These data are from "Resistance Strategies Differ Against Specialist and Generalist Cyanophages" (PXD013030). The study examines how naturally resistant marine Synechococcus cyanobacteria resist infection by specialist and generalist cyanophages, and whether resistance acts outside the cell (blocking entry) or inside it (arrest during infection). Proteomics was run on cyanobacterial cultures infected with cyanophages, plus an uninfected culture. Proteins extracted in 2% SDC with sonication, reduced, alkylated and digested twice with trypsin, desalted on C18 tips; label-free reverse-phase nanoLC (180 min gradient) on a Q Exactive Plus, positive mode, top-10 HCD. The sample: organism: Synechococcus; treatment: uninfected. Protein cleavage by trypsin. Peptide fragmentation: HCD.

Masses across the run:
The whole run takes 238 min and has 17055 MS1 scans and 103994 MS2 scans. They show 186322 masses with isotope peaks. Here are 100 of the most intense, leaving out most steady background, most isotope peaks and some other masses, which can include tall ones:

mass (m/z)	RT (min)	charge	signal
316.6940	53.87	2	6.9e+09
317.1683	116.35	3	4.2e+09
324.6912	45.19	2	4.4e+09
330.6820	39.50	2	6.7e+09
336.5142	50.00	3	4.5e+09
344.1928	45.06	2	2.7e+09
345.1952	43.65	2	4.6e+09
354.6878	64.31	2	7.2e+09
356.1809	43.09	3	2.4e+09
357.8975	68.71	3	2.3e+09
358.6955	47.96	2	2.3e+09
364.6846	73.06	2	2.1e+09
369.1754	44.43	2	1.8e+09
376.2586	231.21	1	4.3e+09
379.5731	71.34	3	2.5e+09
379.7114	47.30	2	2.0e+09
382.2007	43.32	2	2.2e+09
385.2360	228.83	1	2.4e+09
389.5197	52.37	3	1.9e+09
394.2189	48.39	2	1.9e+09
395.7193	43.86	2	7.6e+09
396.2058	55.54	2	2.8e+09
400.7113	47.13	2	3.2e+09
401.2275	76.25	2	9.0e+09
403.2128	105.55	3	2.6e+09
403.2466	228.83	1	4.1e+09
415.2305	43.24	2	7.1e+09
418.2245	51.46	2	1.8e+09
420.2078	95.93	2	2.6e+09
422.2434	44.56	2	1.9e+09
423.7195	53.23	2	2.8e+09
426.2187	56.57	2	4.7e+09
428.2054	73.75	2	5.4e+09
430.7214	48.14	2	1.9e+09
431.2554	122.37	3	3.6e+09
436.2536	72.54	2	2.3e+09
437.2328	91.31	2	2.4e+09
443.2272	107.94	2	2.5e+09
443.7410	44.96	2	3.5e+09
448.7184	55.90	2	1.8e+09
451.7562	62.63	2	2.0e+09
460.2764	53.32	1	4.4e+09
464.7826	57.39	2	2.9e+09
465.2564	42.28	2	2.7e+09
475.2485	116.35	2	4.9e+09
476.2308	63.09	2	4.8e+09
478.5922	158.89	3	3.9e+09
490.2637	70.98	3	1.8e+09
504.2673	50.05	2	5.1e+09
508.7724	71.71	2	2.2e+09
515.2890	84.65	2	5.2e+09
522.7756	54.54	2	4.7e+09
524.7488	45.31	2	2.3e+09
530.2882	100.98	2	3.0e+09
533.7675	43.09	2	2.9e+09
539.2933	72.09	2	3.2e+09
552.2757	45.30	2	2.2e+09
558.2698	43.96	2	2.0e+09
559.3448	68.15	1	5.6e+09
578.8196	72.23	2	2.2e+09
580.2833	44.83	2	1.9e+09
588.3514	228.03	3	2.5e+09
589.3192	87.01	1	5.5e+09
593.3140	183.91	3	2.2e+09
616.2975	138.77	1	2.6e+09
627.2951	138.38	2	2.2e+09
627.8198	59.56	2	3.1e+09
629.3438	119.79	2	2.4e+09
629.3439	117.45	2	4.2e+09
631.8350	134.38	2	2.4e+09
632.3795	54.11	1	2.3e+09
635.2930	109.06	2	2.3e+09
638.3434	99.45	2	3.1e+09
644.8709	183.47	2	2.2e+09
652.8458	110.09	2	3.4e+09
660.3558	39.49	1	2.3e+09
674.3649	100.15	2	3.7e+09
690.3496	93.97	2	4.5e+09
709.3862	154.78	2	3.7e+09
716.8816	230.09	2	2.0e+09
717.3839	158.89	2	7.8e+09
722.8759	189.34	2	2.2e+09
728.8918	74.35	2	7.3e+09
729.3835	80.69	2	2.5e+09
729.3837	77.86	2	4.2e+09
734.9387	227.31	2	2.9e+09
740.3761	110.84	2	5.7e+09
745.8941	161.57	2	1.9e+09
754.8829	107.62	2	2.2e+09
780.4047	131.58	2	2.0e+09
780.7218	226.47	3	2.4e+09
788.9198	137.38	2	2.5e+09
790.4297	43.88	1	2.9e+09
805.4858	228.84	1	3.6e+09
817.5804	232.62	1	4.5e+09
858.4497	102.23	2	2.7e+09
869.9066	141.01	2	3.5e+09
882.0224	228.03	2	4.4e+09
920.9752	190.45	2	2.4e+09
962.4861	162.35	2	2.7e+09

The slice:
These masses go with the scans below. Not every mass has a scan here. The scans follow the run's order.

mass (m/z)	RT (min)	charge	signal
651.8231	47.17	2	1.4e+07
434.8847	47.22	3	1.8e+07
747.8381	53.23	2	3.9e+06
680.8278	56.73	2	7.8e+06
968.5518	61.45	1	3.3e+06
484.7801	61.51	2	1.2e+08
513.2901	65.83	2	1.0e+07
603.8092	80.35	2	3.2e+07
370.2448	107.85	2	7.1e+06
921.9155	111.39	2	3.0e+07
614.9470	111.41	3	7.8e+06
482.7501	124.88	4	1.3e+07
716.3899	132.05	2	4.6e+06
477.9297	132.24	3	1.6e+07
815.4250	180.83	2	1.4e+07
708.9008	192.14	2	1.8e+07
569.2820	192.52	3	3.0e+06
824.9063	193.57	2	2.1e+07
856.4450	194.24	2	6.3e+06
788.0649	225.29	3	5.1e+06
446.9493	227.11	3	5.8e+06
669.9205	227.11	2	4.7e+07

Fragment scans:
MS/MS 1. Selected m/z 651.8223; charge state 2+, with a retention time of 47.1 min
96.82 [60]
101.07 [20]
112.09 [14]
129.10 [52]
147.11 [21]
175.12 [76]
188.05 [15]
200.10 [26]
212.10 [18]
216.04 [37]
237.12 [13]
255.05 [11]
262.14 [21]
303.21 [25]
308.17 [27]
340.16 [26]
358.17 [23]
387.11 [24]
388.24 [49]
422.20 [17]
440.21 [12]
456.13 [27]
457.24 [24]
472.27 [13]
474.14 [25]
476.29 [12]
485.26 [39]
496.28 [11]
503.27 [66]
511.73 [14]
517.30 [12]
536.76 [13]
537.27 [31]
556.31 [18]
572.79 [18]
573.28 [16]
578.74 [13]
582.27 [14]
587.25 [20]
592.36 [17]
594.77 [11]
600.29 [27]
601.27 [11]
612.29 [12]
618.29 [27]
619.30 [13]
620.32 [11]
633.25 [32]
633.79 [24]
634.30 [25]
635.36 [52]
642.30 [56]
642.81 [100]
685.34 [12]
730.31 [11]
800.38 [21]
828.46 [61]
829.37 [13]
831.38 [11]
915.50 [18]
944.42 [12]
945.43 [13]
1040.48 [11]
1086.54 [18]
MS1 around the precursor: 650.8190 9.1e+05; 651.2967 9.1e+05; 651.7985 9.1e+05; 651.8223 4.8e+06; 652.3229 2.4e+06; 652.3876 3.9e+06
Best candidate: GTAQVVEN(deam)DGRR
Est. probability: 0.99
Could also be: -
Interpreted peaks:
  101.07 imm(Q)
  112.09 imm(R-NH3)
  175.12 y1
  212.10 b3-H2O
  340.16 b4-H2O
  358.17 b4
  388.24 y3
  440.21 b5-NH3
  457.24 b5
  485.26 y4-H2O
  503.27 y4
  537.27 y9^2
  556.31 b6
  572.79 y10^2
  600.29 y5-H2O
  601.27 y5-NH3
  618.29 y5
  685.34 b7
  730.31 y6-NH3
  800.38 b8

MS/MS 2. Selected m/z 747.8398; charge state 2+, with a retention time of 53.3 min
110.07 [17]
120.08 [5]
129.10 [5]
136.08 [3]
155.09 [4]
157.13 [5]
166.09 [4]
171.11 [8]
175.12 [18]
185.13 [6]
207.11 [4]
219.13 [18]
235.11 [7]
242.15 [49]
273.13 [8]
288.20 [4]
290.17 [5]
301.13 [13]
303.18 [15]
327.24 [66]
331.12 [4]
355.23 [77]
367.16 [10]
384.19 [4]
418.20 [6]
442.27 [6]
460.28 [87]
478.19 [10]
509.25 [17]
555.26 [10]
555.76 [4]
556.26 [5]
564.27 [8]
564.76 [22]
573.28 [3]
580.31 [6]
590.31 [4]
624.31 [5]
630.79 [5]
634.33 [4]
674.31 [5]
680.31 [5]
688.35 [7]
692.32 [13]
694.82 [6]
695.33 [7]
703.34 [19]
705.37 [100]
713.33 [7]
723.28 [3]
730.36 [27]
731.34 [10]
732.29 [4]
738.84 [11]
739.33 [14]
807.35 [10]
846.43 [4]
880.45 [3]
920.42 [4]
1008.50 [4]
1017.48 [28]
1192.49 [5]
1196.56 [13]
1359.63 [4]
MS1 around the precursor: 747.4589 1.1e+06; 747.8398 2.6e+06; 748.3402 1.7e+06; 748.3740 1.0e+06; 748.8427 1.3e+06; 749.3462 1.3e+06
Best candidate: FSDQPIDHHDAGR
Est. probability: 0.99
Could also be: -
Interpreted peaks:
  110.07 imm(H)
  120.08 imm(F)
  175.12 y1
  207.11 a2
  235.11 b2
  303.18 y3
  331.12 int SDQ
  418.20 y4
  478.19 b4
  509.25 y9^2
  555.26 y5
  564.27 y10-H2O^2
  564.76 y10-NH3^2
  573.28 y10^2
  630.79 y11^2
  674.31 y12^2
  692.32 y6
  738.84 precursor-H2O^2
  739.33 precursor-NH3^2
  807.35 y7
  920.42 y8
  1017.48 y9
  1192.49 b10

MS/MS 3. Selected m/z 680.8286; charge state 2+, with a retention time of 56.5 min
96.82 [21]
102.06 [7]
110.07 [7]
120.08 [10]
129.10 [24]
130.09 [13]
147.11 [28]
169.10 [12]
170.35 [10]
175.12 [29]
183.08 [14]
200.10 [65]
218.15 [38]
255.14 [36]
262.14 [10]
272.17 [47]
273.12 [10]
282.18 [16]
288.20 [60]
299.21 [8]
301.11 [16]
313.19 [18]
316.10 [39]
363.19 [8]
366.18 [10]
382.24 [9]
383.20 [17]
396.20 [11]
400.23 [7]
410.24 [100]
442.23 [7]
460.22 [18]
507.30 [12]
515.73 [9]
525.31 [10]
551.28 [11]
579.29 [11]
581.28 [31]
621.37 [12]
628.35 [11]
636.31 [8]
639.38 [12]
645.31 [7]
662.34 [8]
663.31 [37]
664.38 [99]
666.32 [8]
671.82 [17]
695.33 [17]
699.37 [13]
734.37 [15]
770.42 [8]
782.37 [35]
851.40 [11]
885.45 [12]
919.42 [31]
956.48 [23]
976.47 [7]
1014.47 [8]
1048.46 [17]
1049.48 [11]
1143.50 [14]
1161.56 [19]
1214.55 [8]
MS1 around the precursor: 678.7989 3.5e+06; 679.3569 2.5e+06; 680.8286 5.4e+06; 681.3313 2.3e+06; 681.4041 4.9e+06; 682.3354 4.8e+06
Best candidate: AQLEHSGSGFEAK
Est. probability: 0.99
Could also be: -
Interpreted peaks:
  102.06 imm(E)
  110.07 imm(H)
  120.08 imm(F)
  129.10 y1-H2O
  130.09 y1-NH3
  147.11 y1
  183.08 b2-NH3
  200.10 b2
  218.15 y2
  313.19 b3
  442.23 b4
  460.22 y9^2
  515.73 y10-H2O^2
  551.28 y5
  579.29 b5
  581.28 y11^2
  636.31 y12-H2O^2
  645.31 y12^2
  666.32 b6
  671.82 precursor-H2O^2
  695.33 y7
  782.37 y8
  919.42 y9
  1014.47 b10
  1048.46 y10
  1143.50 b11
  1161.56 y11
  1214.55 b12

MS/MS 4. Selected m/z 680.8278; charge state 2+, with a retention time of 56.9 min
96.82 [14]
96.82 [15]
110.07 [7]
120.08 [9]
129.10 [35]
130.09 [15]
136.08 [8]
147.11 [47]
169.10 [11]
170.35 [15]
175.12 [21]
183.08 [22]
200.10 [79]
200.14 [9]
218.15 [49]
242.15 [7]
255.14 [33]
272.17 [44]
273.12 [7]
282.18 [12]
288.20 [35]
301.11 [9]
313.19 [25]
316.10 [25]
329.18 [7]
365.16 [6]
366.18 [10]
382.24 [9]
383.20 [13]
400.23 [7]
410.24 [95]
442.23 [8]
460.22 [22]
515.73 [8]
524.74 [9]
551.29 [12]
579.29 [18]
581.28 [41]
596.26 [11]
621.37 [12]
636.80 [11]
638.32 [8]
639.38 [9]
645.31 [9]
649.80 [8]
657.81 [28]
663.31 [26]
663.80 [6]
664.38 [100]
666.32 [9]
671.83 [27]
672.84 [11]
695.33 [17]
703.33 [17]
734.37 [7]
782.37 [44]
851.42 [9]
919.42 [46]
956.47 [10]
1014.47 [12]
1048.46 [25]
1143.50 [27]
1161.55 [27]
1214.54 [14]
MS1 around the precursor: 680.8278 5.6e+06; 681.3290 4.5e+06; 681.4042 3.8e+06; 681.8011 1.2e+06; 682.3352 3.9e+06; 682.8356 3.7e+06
Same precursor as scan 3 and at about the same time. Recurring here: scan 3's y7, y8, y9, y9^2, y10, y11, y11^2 and y12^2.
Best candidate: AQLEHSGSGFEAK
Est. probability: 0.99
Could also be: -
Interpreted peaks:
  110.07 imm(H)
  120.08 imm(F)
  129.10 y1-H2O
  130.09 y1-NH3
  147.11 y1
  183.08 b2-NH3
  200.10 b2
  200.14 y2-H2O
  218.15 y2
  242.15 int QL
  313.19 b3
  329.18 y3-H2O
  442.23 b4
  460.22 y9^2
  515.73 y10-H2O^2
  524.74 y10^2
  551.29 y5
  579.29 b5
  581.28 y11^2
  638.32 y6
  645.31 y12^2
  666.32 b6
  671.83 precursor-H2O^2
  695.33 y7
  782.37 y8
  919.42 y9
  1014.47 b10
  1048.46 y10
  1143.50 b11
  1161.55 y11
  1214.54 b12

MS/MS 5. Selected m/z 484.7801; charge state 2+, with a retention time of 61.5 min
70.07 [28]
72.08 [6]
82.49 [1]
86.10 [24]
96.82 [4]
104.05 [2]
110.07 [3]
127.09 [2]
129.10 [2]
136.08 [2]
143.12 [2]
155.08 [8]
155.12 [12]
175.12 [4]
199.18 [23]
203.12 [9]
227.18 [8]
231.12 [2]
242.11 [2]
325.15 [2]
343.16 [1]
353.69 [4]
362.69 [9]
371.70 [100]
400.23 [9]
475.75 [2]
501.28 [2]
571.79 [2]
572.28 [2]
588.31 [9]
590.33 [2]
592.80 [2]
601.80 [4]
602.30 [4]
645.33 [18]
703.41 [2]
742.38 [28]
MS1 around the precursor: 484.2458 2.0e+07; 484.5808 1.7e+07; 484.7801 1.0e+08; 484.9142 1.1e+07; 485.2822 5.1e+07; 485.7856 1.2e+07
Best candidate: LLPGSTPQR
Est. probability: 0.99
Could also be: -
Interpreted peaks:
  70.07 imm(P)
  86.10 imm(L/I)
  127.09 int PG-CO
  155.08 int PG
  175.12 y1
  199.18 a2
  227.18 b2
  242.11 int PGS
  362.69 y7-H2O^2
  371.70 y7^2
  400.23 y3
  501.28 y4
  588.31 y5
  645.33 y6
  742.38 y7

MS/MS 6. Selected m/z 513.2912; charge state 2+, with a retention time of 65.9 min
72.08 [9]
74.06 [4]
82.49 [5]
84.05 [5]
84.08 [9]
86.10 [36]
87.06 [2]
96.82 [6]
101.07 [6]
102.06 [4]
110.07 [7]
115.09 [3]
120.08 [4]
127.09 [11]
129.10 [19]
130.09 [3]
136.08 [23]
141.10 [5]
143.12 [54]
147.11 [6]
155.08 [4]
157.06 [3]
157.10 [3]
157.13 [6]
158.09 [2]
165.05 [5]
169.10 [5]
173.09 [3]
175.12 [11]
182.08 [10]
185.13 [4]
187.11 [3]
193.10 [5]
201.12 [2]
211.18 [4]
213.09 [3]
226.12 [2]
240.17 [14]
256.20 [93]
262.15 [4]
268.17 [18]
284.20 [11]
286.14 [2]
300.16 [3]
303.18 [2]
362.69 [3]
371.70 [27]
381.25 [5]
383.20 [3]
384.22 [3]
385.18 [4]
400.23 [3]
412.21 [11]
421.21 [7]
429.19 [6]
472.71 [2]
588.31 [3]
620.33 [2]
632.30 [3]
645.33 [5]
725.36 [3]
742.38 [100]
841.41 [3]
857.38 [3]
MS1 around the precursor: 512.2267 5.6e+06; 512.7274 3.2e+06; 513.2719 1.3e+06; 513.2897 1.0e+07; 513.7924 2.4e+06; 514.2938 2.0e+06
Relative to scan 5, this peptide measures about 57.02 Da heavier. Shared peaks include that scan's y1, y3, y5, y6, y7 and y7^2. Moved by the same mass: scan 5's b2 to 284.20.
Best candidate: (cam)-LLPGSTPQR
Est. probability: 0.70
Could also be: -
Interpreted peaks:
  74.06 imm(T)
  84.05 imm(Q-NH3)
  86.10 imm(L/I)
  101.07 imm(Q)
  127.09 int PG-CO
  143.12 a1
  155.08 int PG
  158.09 y1-NH3
  175.12 y1
  226.12 int PQ
  256.20 a2
  268.17 int LPG
  284.20 b2
  286.14 int STP
  303.18 y2
  362.69 y7-H2O^2
  371.70 y7^2
  381.25 b3
  383.20 y3-NH3
  400.23 y3
  588.31 y5
  645.33 y6
  725.36 y7-NH3
  742.38 y7

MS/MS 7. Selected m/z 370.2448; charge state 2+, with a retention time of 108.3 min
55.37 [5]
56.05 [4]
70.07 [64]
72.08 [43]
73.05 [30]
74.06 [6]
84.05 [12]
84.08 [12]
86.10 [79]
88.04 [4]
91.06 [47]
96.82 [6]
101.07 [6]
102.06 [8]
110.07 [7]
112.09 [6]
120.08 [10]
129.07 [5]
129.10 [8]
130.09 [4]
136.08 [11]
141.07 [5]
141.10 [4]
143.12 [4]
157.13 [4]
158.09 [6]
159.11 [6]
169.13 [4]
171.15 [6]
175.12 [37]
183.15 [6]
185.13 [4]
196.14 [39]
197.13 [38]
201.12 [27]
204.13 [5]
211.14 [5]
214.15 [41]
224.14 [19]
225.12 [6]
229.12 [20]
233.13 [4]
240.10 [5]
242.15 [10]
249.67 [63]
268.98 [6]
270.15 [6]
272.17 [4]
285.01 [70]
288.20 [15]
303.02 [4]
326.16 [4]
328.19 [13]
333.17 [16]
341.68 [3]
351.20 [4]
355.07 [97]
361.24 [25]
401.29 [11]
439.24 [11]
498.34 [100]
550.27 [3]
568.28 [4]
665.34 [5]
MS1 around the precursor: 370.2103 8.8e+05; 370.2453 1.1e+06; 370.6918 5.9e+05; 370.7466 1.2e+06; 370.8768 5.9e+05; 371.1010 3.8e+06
Best candidate: no confident match

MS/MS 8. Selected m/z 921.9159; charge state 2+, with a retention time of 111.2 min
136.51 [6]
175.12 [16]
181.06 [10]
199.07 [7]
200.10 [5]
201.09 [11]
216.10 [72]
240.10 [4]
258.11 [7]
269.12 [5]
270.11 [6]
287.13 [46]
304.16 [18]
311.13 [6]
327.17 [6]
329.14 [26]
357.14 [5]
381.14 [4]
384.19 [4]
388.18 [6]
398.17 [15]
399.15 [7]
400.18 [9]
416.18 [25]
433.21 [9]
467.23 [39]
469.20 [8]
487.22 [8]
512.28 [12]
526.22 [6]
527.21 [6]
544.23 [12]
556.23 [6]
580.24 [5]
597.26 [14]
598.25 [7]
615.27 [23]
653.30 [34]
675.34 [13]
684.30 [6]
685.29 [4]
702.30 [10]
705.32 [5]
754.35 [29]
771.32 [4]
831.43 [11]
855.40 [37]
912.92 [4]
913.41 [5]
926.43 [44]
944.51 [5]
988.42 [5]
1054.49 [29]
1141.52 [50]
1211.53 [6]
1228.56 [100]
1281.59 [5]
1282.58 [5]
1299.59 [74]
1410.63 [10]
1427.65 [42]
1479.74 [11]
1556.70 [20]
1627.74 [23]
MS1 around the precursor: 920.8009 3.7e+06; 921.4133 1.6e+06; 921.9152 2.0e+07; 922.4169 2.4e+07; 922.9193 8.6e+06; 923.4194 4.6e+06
Best candidate: SQAEQASSQATTWYER
Est. probability: 0.99
Could also be: -
Interpreted peaks:
  175.12 y1
  199.07 b2-NH3
  200.10 int QA
  201.09 int AE
  216.10 b2
  240.10 int EQ-H2O
  258.11 int EQ
  269.12 b3-H2O
  270.11 b3-NH3
  287.13 b3
  304.16 y2
  311.13 int QAE-H2O
  329.14 int QAE
  388.18 a4
  398.17 b4-H2O
  399.15 b4-NH3
  400.18 int AEQA
  416.18 b4
  467.23 y3
  526.22 b5-H2O
  527.21 b5-NH3
  544.23 b5
  580.24 int TWYE
  597.26 b6-H2O
  598.25 b6-NH3
  615.27 b6
  653.30 y4
  684.30 b7-H2O
  702.30 b7
  705.32 y12-H2O^2
  754.35 y5
  771.32 b8-H2O
  855.40 y6
  926.43 y7
  988.42 b10
  1054.49 y8
  1141.52 y9
  1211.53 y10-NH3
  1228.56 y10
  1281.59 y11-H2O
  1282.58 y11-NH3
  1299.59 y11
  1410.63 y12-NH3
  1427.65 y12
  1556.70 y13
  1627.74 y14

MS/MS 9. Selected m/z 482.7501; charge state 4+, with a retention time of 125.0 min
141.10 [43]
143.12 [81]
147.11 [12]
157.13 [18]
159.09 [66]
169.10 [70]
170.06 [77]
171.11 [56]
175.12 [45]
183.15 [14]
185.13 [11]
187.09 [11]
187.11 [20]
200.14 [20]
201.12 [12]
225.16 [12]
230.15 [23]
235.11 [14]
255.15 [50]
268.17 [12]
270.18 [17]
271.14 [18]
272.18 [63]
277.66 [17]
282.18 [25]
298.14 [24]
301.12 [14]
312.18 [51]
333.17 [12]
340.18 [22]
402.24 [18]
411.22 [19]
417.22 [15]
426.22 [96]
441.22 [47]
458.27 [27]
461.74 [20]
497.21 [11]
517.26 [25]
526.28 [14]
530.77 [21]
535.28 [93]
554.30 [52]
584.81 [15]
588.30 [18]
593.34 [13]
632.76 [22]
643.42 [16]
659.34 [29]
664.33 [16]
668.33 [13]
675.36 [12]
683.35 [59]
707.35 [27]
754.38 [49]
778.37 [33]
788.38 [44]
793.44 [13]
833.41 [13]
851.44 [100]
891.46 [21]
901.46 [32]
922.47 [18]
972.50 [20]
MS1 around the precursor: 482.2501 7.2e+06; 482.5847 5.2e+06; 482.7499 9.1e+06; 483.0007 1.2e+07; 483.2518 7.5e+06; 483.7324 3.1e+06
Best candidate: WLSTNHGPIAPAELEHR
Est. probability: 0.99
Could also be: -
Interpreted peaks:
  159.09 imm(W)
  175.12 y1
  268.17 int GPI
  272.18 a2
  277.66 y4^2
  282.18 int PIA
  298.14 int PAE
  312.18 y2
  333.17 y5-H2O^2
  411.22 int PAEL
  417.22 y7-H2O^2
  426.22 y7^2
  441.22 y3
  461.74 y8^2
  530.77 b10-NH3^2
  554.30 y4
  683.35 y5
  754.38 y6
  851.44 y7
  922.47 y8

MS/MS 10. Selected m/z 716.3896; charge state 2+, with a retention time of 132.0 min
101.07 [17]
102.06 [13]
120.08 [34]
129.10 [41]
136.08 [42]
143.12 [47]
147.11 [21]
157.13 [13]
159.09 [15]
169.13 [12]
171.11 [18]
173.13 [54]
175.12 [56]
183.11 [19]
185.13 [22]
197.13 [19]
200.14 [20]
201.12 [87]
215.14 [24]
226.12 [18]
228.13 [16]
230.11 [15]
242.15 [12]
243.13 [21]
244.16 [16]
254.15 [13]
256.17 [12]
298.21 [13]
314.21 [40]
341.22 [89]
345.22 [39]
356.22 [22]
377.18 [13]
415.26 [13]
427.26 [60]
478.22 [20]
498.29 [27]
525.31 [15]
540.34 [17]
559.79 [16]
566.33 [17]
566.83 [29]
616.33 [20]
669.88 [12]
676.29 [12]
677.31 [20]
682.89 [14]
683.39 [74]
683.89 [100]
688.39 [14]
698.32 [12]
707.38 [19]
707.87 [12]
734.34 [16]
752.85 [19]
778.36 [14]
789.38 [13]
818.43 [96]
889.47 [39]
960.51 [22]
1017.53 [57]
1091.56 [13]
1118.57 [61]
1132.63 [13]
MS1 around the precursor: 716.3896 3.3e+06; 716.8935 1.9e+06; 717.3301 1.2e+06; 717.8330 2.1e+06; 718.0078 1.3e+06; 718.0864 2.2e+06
Best candidate: SLLTGAAPGWHPPK
Est. probability: 0.99
Could also be: -
Interpreted peaks:
  129.10 y1-H2O
  147.11 y1
  159.09 imm(W)
  173.13 a2
  183.11 b2-H2O
  197.13 int LT-H2O
  201.12 b2
  215.14 int LT
  226.12 int APG
  230.11 int TGA
  244.16 y2
  314.21 b3
  341.22 y3
  415.26 b4
  478.22 int PGWH
  525.31 b6-H2O
  559.79 y11^2
  616.33 y12^2
  707.38 precursor-H2O^2
  707.87 precursor-NH3^2
  818.43 y7
  889.47 y8
  960.51 y9
  1017.53 y10
  1091.56 b11
  1118.57 y11

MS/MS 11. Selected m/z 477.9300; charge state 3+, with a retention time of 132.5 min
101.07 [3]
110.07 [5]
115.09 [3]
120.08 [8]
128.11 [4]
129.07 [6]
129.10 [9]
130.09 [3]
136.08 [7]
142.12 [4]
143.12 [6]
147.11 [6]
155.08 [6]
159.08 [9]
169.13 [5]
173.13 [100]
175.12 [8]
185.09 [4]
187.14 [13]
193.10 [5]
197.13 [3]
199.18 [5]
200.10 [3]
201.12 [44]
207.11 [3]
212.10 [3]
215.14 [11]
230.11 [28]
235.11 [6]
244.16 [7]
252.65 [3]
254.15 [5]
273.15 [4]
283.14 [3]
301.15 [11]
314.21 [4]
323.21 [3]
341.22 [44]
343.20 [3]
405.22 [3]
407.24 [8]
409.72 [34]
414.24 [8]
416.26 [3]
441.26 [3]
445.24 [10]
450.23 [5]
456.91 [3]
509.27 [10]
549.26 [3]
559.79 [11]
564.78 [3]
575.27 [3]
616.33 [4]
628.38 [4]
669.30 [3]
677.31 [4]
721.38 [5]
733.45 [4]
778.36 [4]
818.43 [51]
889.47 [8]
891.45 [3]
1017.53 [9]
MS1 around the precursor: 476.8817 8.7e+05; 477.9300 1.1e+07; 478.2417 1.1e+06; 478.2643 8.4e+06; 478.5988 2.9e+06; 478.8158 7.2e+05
Same neutral mass as scan 10, at another charge. The peaks in common include that scan's y1, y2, y3, y7, y8, y10, y11^2 and y12^2.
Best candidate: SLLTGAAPGWHPPK
Est. probability: 0.99
Could also be: -
Interpreted peaks:
  101.07 int GA-CO
  110.07 imm(H)
  129.07 int GA
  129.10 y1-H2O
  130.09 y1-NH3
  147.11 y1
  155.08 int PG
  159.08 int TG
  173.13 a2
  187.14 int LT-CO
  197.13 int LT-H2O
  200.10 int GAA
  201.12 b2
  212.10 int TGA-H2O
  215.14 int LT
  230.11 int TGA
  244.16 y2
  301.15 int TGAA
  314.21 b3
  323.21 y3-H2O
  341.22 y3
  343.20 int LTGA
  409.72 y7^2
  445.24 y8^2
  509.27 y10^2
  559.79 y11^2
  575.27 int PGWHP
  616.33 y12^2
  721.38 y6
  818.43 y7
  889.47 y8
  1017.53 y10

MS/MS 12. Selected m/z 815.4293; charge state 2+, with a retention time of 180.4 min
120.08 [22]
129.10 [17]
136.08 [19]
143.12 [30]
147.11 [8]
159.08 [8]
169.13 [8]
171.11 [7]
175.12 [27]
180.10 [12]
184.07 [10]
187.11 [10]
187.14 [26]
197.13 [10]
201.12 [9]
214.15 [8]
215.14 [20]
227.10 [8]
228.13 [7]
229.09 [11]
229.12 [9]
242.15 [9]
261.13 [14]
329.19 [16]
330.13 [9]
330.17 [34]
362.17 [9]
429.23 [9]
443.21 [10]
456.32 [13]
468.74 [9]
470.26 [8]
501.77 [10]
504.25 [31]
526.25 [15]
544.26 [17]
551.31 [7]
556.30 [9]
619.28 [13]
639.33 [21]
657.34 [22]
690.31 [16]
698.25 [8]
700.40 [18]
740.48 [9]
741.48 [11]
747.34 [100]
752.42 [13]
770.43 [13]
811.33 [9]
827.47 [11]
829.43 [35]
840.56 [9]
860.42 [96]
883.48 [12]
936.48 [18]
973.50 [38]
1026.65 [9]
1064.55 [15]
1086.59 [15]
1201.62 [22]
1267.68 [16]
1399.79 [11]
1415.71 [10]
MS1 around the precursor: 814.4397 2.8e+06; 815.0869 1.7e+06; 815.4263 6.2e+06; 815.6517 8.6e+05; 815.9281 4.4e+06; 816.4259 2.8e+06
Best candidate: TLDVDLIIGADGANSR
Est. probability: 0.99
Could also be: -
Interpreted peaks:
  143.12 int IG-CO
  171.11 int IG
  175.12 y1
  187.14 a2
  197.13 b2-H2O
  201.12 int LD-CO
  215.14 b2
  229.12 int LD
  242.15 int IGA
  330.13 int DVD
  330.17 b3
  429.23 b4
  504.25 y5
  526.25 b5-H2O
  544.26 b5
  619.28 y6
  639.33 b6-H2O
  657.34 b6
  690.31 y7
  747.34 y8
  752.42 b7-H2O
  770.43 b7
  860.42 y9
  973.50 y10
  1086.59 y11
  1201.62 y12
  1415.71 y14

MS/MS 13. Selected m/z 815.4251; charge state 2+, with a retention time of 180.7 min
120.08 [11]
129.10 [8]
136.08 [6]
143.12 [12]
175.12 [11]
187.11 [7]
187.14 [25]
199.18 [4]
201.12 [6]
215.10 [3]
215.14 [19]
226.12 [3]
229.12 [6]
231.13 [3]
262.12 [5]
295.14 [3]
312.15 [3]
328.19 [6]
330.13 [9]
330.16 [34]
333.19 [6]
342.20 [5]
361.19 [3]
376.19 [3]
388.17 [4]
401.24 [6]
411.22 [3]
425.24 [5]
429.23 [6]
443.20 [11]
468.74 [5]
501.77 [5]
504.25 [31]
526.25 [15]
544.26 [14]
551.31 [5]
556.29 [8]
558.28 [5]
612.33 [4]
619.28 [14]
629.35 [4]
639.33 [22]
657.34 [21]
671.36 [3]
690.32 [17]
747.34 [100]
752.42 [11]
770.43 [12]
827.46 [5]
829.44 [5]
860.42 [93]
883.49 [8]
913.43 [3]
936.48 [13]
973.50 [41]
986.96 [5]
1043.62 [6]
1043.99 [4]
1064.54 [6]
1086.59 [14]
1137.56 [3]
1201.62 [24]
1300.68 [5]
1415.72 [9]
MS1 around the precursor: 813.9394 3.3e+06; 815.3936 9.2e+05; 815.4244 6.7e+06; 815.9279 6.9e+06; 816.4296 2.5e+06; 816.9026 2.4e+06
Same precursor as scan 12 and at about the same time. Recurring here: that scan's y6, y7, y8, y9, y10, y11, y12 and y14.
Best candidate: TLDVDLIIGADGANSR
Est. probability: 0.99
Could also be: -
Interpreted peaks:
  175.12 y1
  187.11 int DV-CO
  187.14 a2
  201.12 int LD-CO
  215.10 int DV
  215.14 b2
  229.12 int LD
  312.15 b3-H2O
  328.19 int LDV
  330.13 int DVD
  330.16 b3
  342.20 int DLI
  376.19 y3
  401.24 a4
  411.22 b4-H2O
  429.23 b4
  504.25 y5
  526.25 b5-H2O
  544.26 b5
  619.28 y6
  629.35 a6
  639.33 b6-H2O
  657.34 b6
  690.32 y7
  747.34 y8
  752.42 b7-H2O
  770.43 b7
  860.42 y9
  973.50 y10
  1086.59 y11
  1201.62 y12
  1300.68 y13
  1415.72 y14

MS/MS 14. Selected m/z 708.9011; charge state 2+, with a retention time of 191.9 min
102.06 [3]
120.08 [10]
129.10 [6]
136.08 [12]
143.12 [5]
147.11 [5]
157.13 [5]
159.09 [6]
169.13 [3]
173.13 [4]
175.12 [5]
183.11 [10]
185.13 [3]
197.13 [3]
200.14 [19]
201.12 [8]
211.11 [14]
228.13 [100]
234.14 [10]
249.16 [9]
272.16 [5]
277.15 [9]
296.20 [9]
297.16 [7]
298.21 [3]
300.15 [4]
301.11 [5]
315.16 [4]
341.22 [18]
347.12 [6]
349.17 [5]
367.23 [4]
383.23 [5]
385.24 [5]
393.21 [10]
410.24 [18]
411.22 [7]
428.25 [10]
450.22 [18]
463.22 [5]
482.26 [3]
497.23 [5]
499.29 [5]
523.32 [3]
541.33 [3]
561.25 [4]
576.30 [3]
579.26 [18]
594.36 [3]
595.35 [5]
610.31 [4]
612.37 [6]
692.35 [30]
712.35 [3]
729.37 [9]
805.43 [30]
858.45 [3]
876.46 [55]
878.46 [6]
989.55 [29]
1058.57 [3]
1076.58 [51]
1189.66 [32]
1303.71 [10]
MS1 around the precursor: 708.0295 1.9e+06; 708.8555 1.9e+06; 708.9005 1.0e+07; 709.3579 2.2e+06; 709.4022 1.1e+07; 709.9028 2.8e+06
Best candidate: INLSLALLETDSK
Est. probability: 0.99
Could also be: -
Interpreted peaks:
  102.06 imm(E)
  129.10 y1-H2O
  147.11 y1
  157.13 int LA-CO
  173.13 int LS-CO
  183.11 int LS-H2O
  185.13 int LA
  200.14 a2
  201.12 int LS
  211.11 b2-NH3
  228.13 b2
  234.14 y2
  272.16 int SLA
  297.16 int NLS-H2O
  298.21 int LAL
  315.16 int NLS
  341.22 b3
  349.17 y3
  385.24 int LSLA
  410.24 b4-H2O
  411.22 b4-NH3
  428.25 b4
  450.22 y4
  523.32 b5-H2O
  541.33 b5
  561.25 y5-H2O
  579.26 y5
  594.36 b6-H2O
  612.37 b6
  692.35 y6
  805.43 y7
  876.46 y8
  989.55 y9
  1058.57 y10-H2O
  1076.58 y10
  1189.66 y11
  1303.71 y12

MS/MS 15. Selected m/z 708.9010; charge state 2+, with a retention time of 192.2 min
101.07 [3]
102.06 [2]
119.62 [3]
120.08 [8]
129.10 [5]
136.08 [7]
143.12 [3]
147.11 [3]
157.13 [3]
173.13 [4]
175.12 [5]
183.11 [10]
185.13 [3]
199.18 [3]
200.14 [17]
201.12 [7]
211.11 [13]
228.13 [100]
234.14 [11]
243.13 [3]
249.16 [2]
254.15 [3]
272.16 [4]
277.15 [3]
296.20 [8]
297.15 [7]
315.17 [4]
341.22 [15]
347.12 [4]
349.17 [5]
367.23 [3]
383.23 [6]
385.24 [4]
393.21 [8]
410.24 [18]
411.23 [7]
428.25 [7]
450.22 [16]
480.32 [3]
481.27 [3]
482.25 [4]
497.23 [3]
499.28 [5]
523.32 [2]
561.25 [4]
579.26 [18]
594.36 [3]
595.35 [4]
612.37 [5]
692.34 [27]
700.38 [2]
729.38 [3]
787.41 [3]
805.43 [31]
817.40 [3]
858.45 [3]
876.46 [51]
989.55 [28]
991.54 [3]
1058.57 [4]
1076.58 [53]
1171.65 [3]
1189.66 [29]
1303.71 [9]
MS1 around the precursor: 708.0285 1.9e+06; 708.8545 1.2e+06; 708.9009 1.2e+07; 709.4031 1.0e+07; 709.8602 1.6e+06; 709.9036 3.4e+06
Same precursor as scan 14 and at about the same time. Shared peaks include that scan's y5, y6, y7, y8, y9, y10, y11 and y12.
Best candidate: INLSLALLETDSK
Est. probability: 0.99
Could also be: -
Interpreted peaks:
  102.06 imm(E)
  129.10 y1-H2O
  147.11 y1
  157.13 int LA-CO
  173.13 int LS-CO
  183.11 int LS-H2O
  185.13 int LA
  200.14 a2
  201.12 int LS
  211.11 b2-NH3
  228.13 b2
  234.14 y2
  243.13 int LE
  254.15 int SLA-H2O
  272.16 int SLA
  297.15 int NLS-H2O
  315.17 int NLS
  341.22 b3
  349.17 y3
  385.24 int LSLA
  410.24 b4-H2O
  411.23 b4-NH3
  428.25 b4
  450.22 y4
  523.32 b5-H2O
  561.25 y5-H2O
  579.26 y5
  594.36 b6-H2O
  612.37 b6
  692.34 y6
  700.38 precursor-NH3^2
  787.41 y7-H2O
  805.43 y7
  876.46 y8
  989.55 y9
  1058.57 y10-H2O
  1076.58 y10
  1171.65 y11-H2O
  1189.66 y11
  1303.71 y12

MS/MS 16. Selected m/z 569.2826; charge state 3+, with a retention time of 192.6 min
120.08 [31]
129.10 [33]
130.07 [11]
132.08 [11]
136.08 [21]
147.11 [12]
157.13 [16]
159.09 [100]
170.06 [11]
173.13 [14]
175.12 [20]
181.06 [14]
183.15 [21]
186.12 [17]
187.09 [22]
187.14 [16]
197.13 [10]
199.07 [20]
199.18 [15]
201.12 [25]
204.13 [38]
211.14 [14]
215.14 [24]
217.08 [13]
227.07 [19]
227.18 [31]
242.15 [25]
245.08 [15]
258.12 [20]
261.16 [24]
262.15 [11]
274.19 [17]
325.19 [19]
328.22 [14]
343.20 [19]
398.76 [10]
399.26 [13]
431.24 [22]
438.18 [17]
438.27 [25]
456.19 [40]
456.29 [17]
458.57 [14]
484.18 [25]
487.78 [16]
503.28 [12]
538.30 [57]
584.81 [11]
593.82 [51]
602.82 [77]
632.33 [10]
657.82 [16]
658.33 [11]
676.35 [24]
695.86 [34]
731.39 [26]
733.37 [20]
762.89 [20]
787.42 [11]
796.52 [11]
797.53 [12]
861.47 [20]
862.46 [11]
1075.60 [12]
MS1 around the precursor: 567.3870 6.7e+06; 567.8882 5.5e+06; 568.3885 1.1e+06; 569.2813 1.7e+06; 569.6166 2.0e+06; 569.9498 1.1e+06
Best candidate: EDAWETLKTELE(cam)GK
Est. probability: 0.70
Could also be: -
Interpreted peaks:
  129.10 y1-H2O
  147.11 y1
  159.09 imm(W)
  186.12 y2-H2O
  187.09 y3-NH3^2
  187.14 int TL-CO
  197.13 int TL-H2O
  204.13 y2
  215.14 int TL
  217.08 a2
  227.07 b2-H2O
  245.08 b2
  258.12 int AW
  431.24 y7^2
  484.18 b4-H2O
  487.78 y8^2
  503.28 y4
  538.30 y9^2
  593.82 y10-H2O^2
  602.82 y10^2
  632.33 y5
  695.86 y11^2
  731.39 y12^2
  733.37 y6
  861.47 y7
  1075.60 y9

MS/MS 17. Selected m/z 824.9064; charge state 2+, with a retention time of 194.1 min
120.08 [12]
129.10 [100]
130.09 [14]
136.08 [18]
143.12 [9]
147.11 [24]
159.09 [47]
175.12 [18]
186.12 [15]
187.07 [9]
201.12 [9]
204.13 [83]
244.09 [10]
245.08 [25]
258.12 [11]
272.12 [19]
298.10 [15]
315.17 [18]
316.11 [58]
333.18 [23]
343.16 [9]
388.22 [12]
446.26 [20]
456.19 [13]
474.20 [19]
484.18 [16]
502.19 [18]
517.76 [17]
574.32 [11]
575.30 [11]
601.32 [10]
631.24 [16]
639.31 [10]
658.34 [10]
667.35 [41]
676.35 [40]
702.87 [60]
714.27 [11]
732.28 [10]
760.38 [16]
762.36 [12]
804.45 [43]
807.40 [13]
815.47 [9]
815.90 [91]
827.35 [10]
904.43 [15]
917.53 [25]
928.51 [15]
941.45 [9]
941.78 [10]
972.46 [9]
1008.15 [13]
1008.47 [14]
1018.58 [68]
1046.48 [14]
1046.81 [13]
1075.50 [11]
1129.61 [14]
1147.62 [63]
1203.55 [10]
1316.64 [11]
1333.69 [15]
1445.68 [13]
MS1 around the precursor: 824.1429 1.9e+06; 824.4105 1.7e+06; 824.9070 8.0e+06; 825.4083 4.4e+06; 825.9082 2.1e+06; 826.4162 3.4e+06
Best candidate: EDAWETLKTELEGK
Est. probability: 0.99
Could also be: -
Interpreted peaks:
  129.10 y1-H2O
  130.09 y1-NH3
  147.11 y1
  159.09 imm(W)
  186.12 y2-H2O
  187.07 int DA
  204.13 y2
  245.08 b2
  258.12 int AW
  298.10 b3-H2O
  315.17 y3-H2O
  316.11 b3
  333.18 y3
  446.26 y4
  474.20 a4
  484.18 b4-H2O
  502.19 b4
  574.32 y10^2
  575.30 y5
  631.24 b5
  658.34 y6-H2O
  667.35 y11^2
  676.35 y6
  702.87 y12^2
  714.27 b6-H2O
  732.28 b6
  760.38 y13^2
  804.45 y7
  815.90 precursor-H2O^2
  827.35 b7-H2O
  917.53 y8
  1018.58 y9
  1129.61 y10-H2O
  1147.62 y10
  1203.55 b10
  1316.64 b11
  1333.69 y11
  1445.68 b12

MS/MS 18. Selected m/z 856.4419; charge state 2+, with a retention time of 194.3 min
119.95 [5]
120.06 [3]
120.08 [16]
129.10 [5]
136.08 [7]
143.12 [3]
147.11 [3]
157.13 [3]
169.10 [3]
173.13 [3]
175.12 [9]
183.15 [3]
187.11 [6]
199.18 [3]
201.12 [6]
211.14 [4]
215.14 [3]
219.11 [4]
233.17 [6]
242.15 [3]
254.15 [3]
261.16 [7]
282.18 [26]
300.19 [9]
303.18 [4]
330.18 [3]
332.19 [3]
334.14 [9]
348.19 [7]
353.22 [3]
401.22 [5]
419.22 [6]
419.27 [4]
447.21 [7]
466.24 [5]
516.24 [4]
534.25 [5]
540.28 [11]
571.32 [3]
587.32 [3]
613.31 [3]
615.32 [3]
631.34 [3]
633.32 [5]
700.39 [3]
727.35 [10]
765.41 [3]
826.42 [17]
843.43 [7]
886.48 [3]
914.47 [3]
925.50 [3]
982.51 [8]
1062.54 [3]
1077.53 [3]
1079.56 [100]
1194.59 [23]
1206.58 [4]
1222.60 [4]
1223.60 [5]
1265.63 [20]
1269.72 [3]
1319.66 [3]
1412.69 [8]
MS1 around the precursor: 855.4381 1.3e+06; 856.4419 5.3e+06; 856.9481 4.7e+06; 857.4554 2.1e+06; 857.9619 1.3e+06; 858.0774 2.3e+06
Best candidate: VSLFADPGVVNFYQR
Est. probability: 0.99
Could also be: -
Interpreted peaks:
  120.08 imm(F)
  136.08 imm(Y)
  169.10 b2-H2O
  173.13 int SL-CO
  175.12 y1
  187.11 b2
  201.12 int SL
  219.11 int FA
  254.15 int PGV
  261.16 int LF
  282.18 b3-H2O
  300.19 b3
  303.18 y2
  330.18 int SLF-H2O
  332.19 int LFA
  334.14 int FAD
  348.19 int SLF
  353.22 int PGVV
  466.24 y3
  540.28 y9^2
  613.31 y4
  615.32 b6-H2O
  633.32 b6
  727.35 y5
  826.42 y6
  982.51 y8
  1062.54 y9-NH3
  1079.56 y9
  1194.59 y10
  1265.63 y11
  1412.69 y12

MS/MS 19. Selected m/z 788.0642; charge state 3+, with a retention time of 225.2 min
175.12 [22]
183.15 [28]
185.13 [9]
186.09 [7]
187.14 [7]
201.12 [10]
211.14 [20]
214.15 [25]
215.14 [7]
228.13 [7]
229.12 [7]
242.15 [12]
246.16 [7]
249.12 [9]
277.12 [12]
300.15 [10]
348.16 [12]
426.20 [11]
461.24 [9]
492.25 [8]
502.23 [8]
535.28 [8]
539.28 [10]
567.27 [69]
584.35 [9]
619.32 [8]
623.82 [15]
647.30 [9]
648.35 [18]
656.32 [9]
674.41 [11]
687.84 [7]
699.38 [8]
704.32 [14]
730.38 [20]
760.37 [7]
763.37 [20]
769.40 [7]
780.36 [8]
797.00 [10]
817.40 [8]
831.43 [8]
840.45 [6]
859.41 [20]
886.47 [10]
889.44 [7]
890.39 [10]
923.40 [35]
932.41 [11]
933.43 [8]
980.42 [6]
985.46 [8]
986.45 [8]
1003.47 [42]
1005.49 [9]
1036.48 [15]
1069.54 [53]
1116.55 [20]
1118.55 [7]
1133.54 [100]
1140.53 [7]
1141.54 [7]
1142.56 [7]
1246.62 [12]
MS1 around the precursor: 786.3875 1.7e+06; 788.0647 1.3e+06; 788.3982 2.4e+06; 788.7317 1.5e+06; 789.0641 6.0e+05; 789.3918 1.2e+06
Best candidate: FEAIDQIDAILPLC(cam)DGVM(ox)VAR
Est. probability: 0.99
Could also be: -
Interpreted peaks:
  175.12 y1
  183.15 int LP-CO
  185.13 int AI
  201.12 int ID-CO
  211.14 int LP
  214.15 int QI-CO
  229.12 int ID
  242.15 int QI
  246.16 y2
  249.12 a2
  277.12 b2
  300.15 int AID
  348.16 b3
  461.24 b4
  492.25 y4
  535.28 y10-CH4SO^2
  567.27 y10^2
  584.35 y6-CH4SO
  623.82 y11^2
  648.35 y6
  699.38 y7-CH4SO
  704.32 b6
  763.37 y7
  817.40 b7
  859.41 y8-CH4SO
  923.40 y8
  985.46 b9-H2O
  986.45 b9-NH3
  1003.47 b9
  1036.48 y9
  1069.54 y10-CH4SO
  1116.55 b10
  1133.54 y10
  1246.62 y11

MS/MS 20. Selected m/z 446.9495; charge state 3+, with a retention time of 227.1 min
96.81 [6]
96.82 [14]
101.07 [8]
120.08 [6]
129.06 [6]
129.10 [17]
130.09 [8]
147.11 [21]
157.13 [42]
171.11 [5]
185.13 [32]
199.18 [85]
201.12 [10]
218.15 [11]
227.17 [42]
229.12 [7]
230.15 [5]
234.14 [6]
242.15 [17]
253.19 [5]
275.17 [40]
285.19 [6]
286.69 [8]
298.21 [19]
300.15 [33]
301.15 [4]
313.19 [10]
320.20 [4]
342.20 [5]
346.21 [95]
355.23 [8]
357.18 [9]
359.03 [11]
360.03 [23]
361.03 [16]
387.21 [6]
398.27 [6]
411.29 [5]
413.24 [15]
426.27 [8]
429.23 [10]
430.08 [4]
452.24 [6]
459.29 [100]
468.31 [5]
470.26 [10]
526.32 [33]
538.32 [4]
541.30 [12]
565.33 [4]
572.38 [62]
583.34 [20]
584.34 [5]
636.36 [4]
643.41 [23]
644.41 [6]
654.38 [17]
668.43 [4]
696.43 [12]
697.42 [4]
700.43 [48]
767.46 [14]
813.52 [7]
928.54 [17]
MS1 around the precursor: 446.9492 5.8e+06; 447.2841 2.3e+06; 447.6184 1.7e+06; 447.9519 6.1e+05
Best candidate: LIALDLGALIAGAK
Est. probability: 0.99
Could also be: -
Interpreted peaks:
  101.07 int GA-CO
  129.06 int GA
  129.10 y1-H2O
  130.09 y1-NH3
  147.11 y1
  157.13 int IA-CO
  171.11 int LG
  185.13 int IA
  199.18 a2
  201.12 y2-NH3
  218.15 y2
  227.17 b2
  229.12 int LD
  230.15 y5^2
  242.15 int LGA
  275.17 y3
  286.69 y6^2
  298.21 b3
  300.15 int ALD
  313.19 int IAGA
  342.20 int LDL
  346.21 y4
  355.23 int LGAL
  357.18 int DLGA
  411.29 b4
  413.24 int IALD
  459.29 y5
  526.32 b5
  572.38 y6
  643.41 y7
  696.43 b7
  700.43 y8
  767.46 b8
  813.52 y9
  928.54 y10

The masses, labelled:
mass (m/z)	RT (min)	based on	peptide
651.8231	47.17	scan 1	GTAQVVEN(deam)DGRR
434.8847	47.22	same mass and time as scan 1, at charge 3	GTAQVVEN(deam)DGRR
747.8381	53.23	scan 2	FSDQPIDHHDAGR
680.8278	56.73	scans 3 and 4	AQLEHSGSGFEAK
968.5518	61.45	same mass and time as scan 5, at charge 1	LLPGSTPQR
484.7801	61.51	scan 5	LLPGSTPQR
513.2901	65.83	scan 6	(cam)-LLPGSTPQR (uncertain)
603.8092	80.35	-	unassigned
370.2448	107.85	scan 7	unassigned
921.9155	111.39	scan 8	SQAEQASSQATTWYER
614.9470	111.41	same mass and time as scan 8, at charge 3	SQAEQASSQATTWYER
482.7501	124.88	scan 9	WLSTNHGPIAPAELEHR
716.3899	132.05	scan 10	SLLTGAAPGWHPPK
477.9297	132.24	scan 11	SLLTGAAPGWHPPK
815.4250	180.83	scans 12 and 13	TLDVDLIIGADGANSR
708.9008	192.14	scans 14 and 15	INLSLALLETDSK
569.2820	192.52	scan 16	EDAWETLKTELE(cam)GK (uncertain)
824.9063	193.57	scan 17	EDAWETLKTELEGK
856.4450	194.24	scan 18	VSLFADPGVVNFYQR
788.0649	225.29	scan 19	FEAIDQIDAILPLC(cam)DGVM(ox)VAR
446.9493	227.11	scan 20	LIALDLGALIAGAK
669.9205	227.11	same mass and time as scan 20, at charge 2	LIALDLGALIAGAK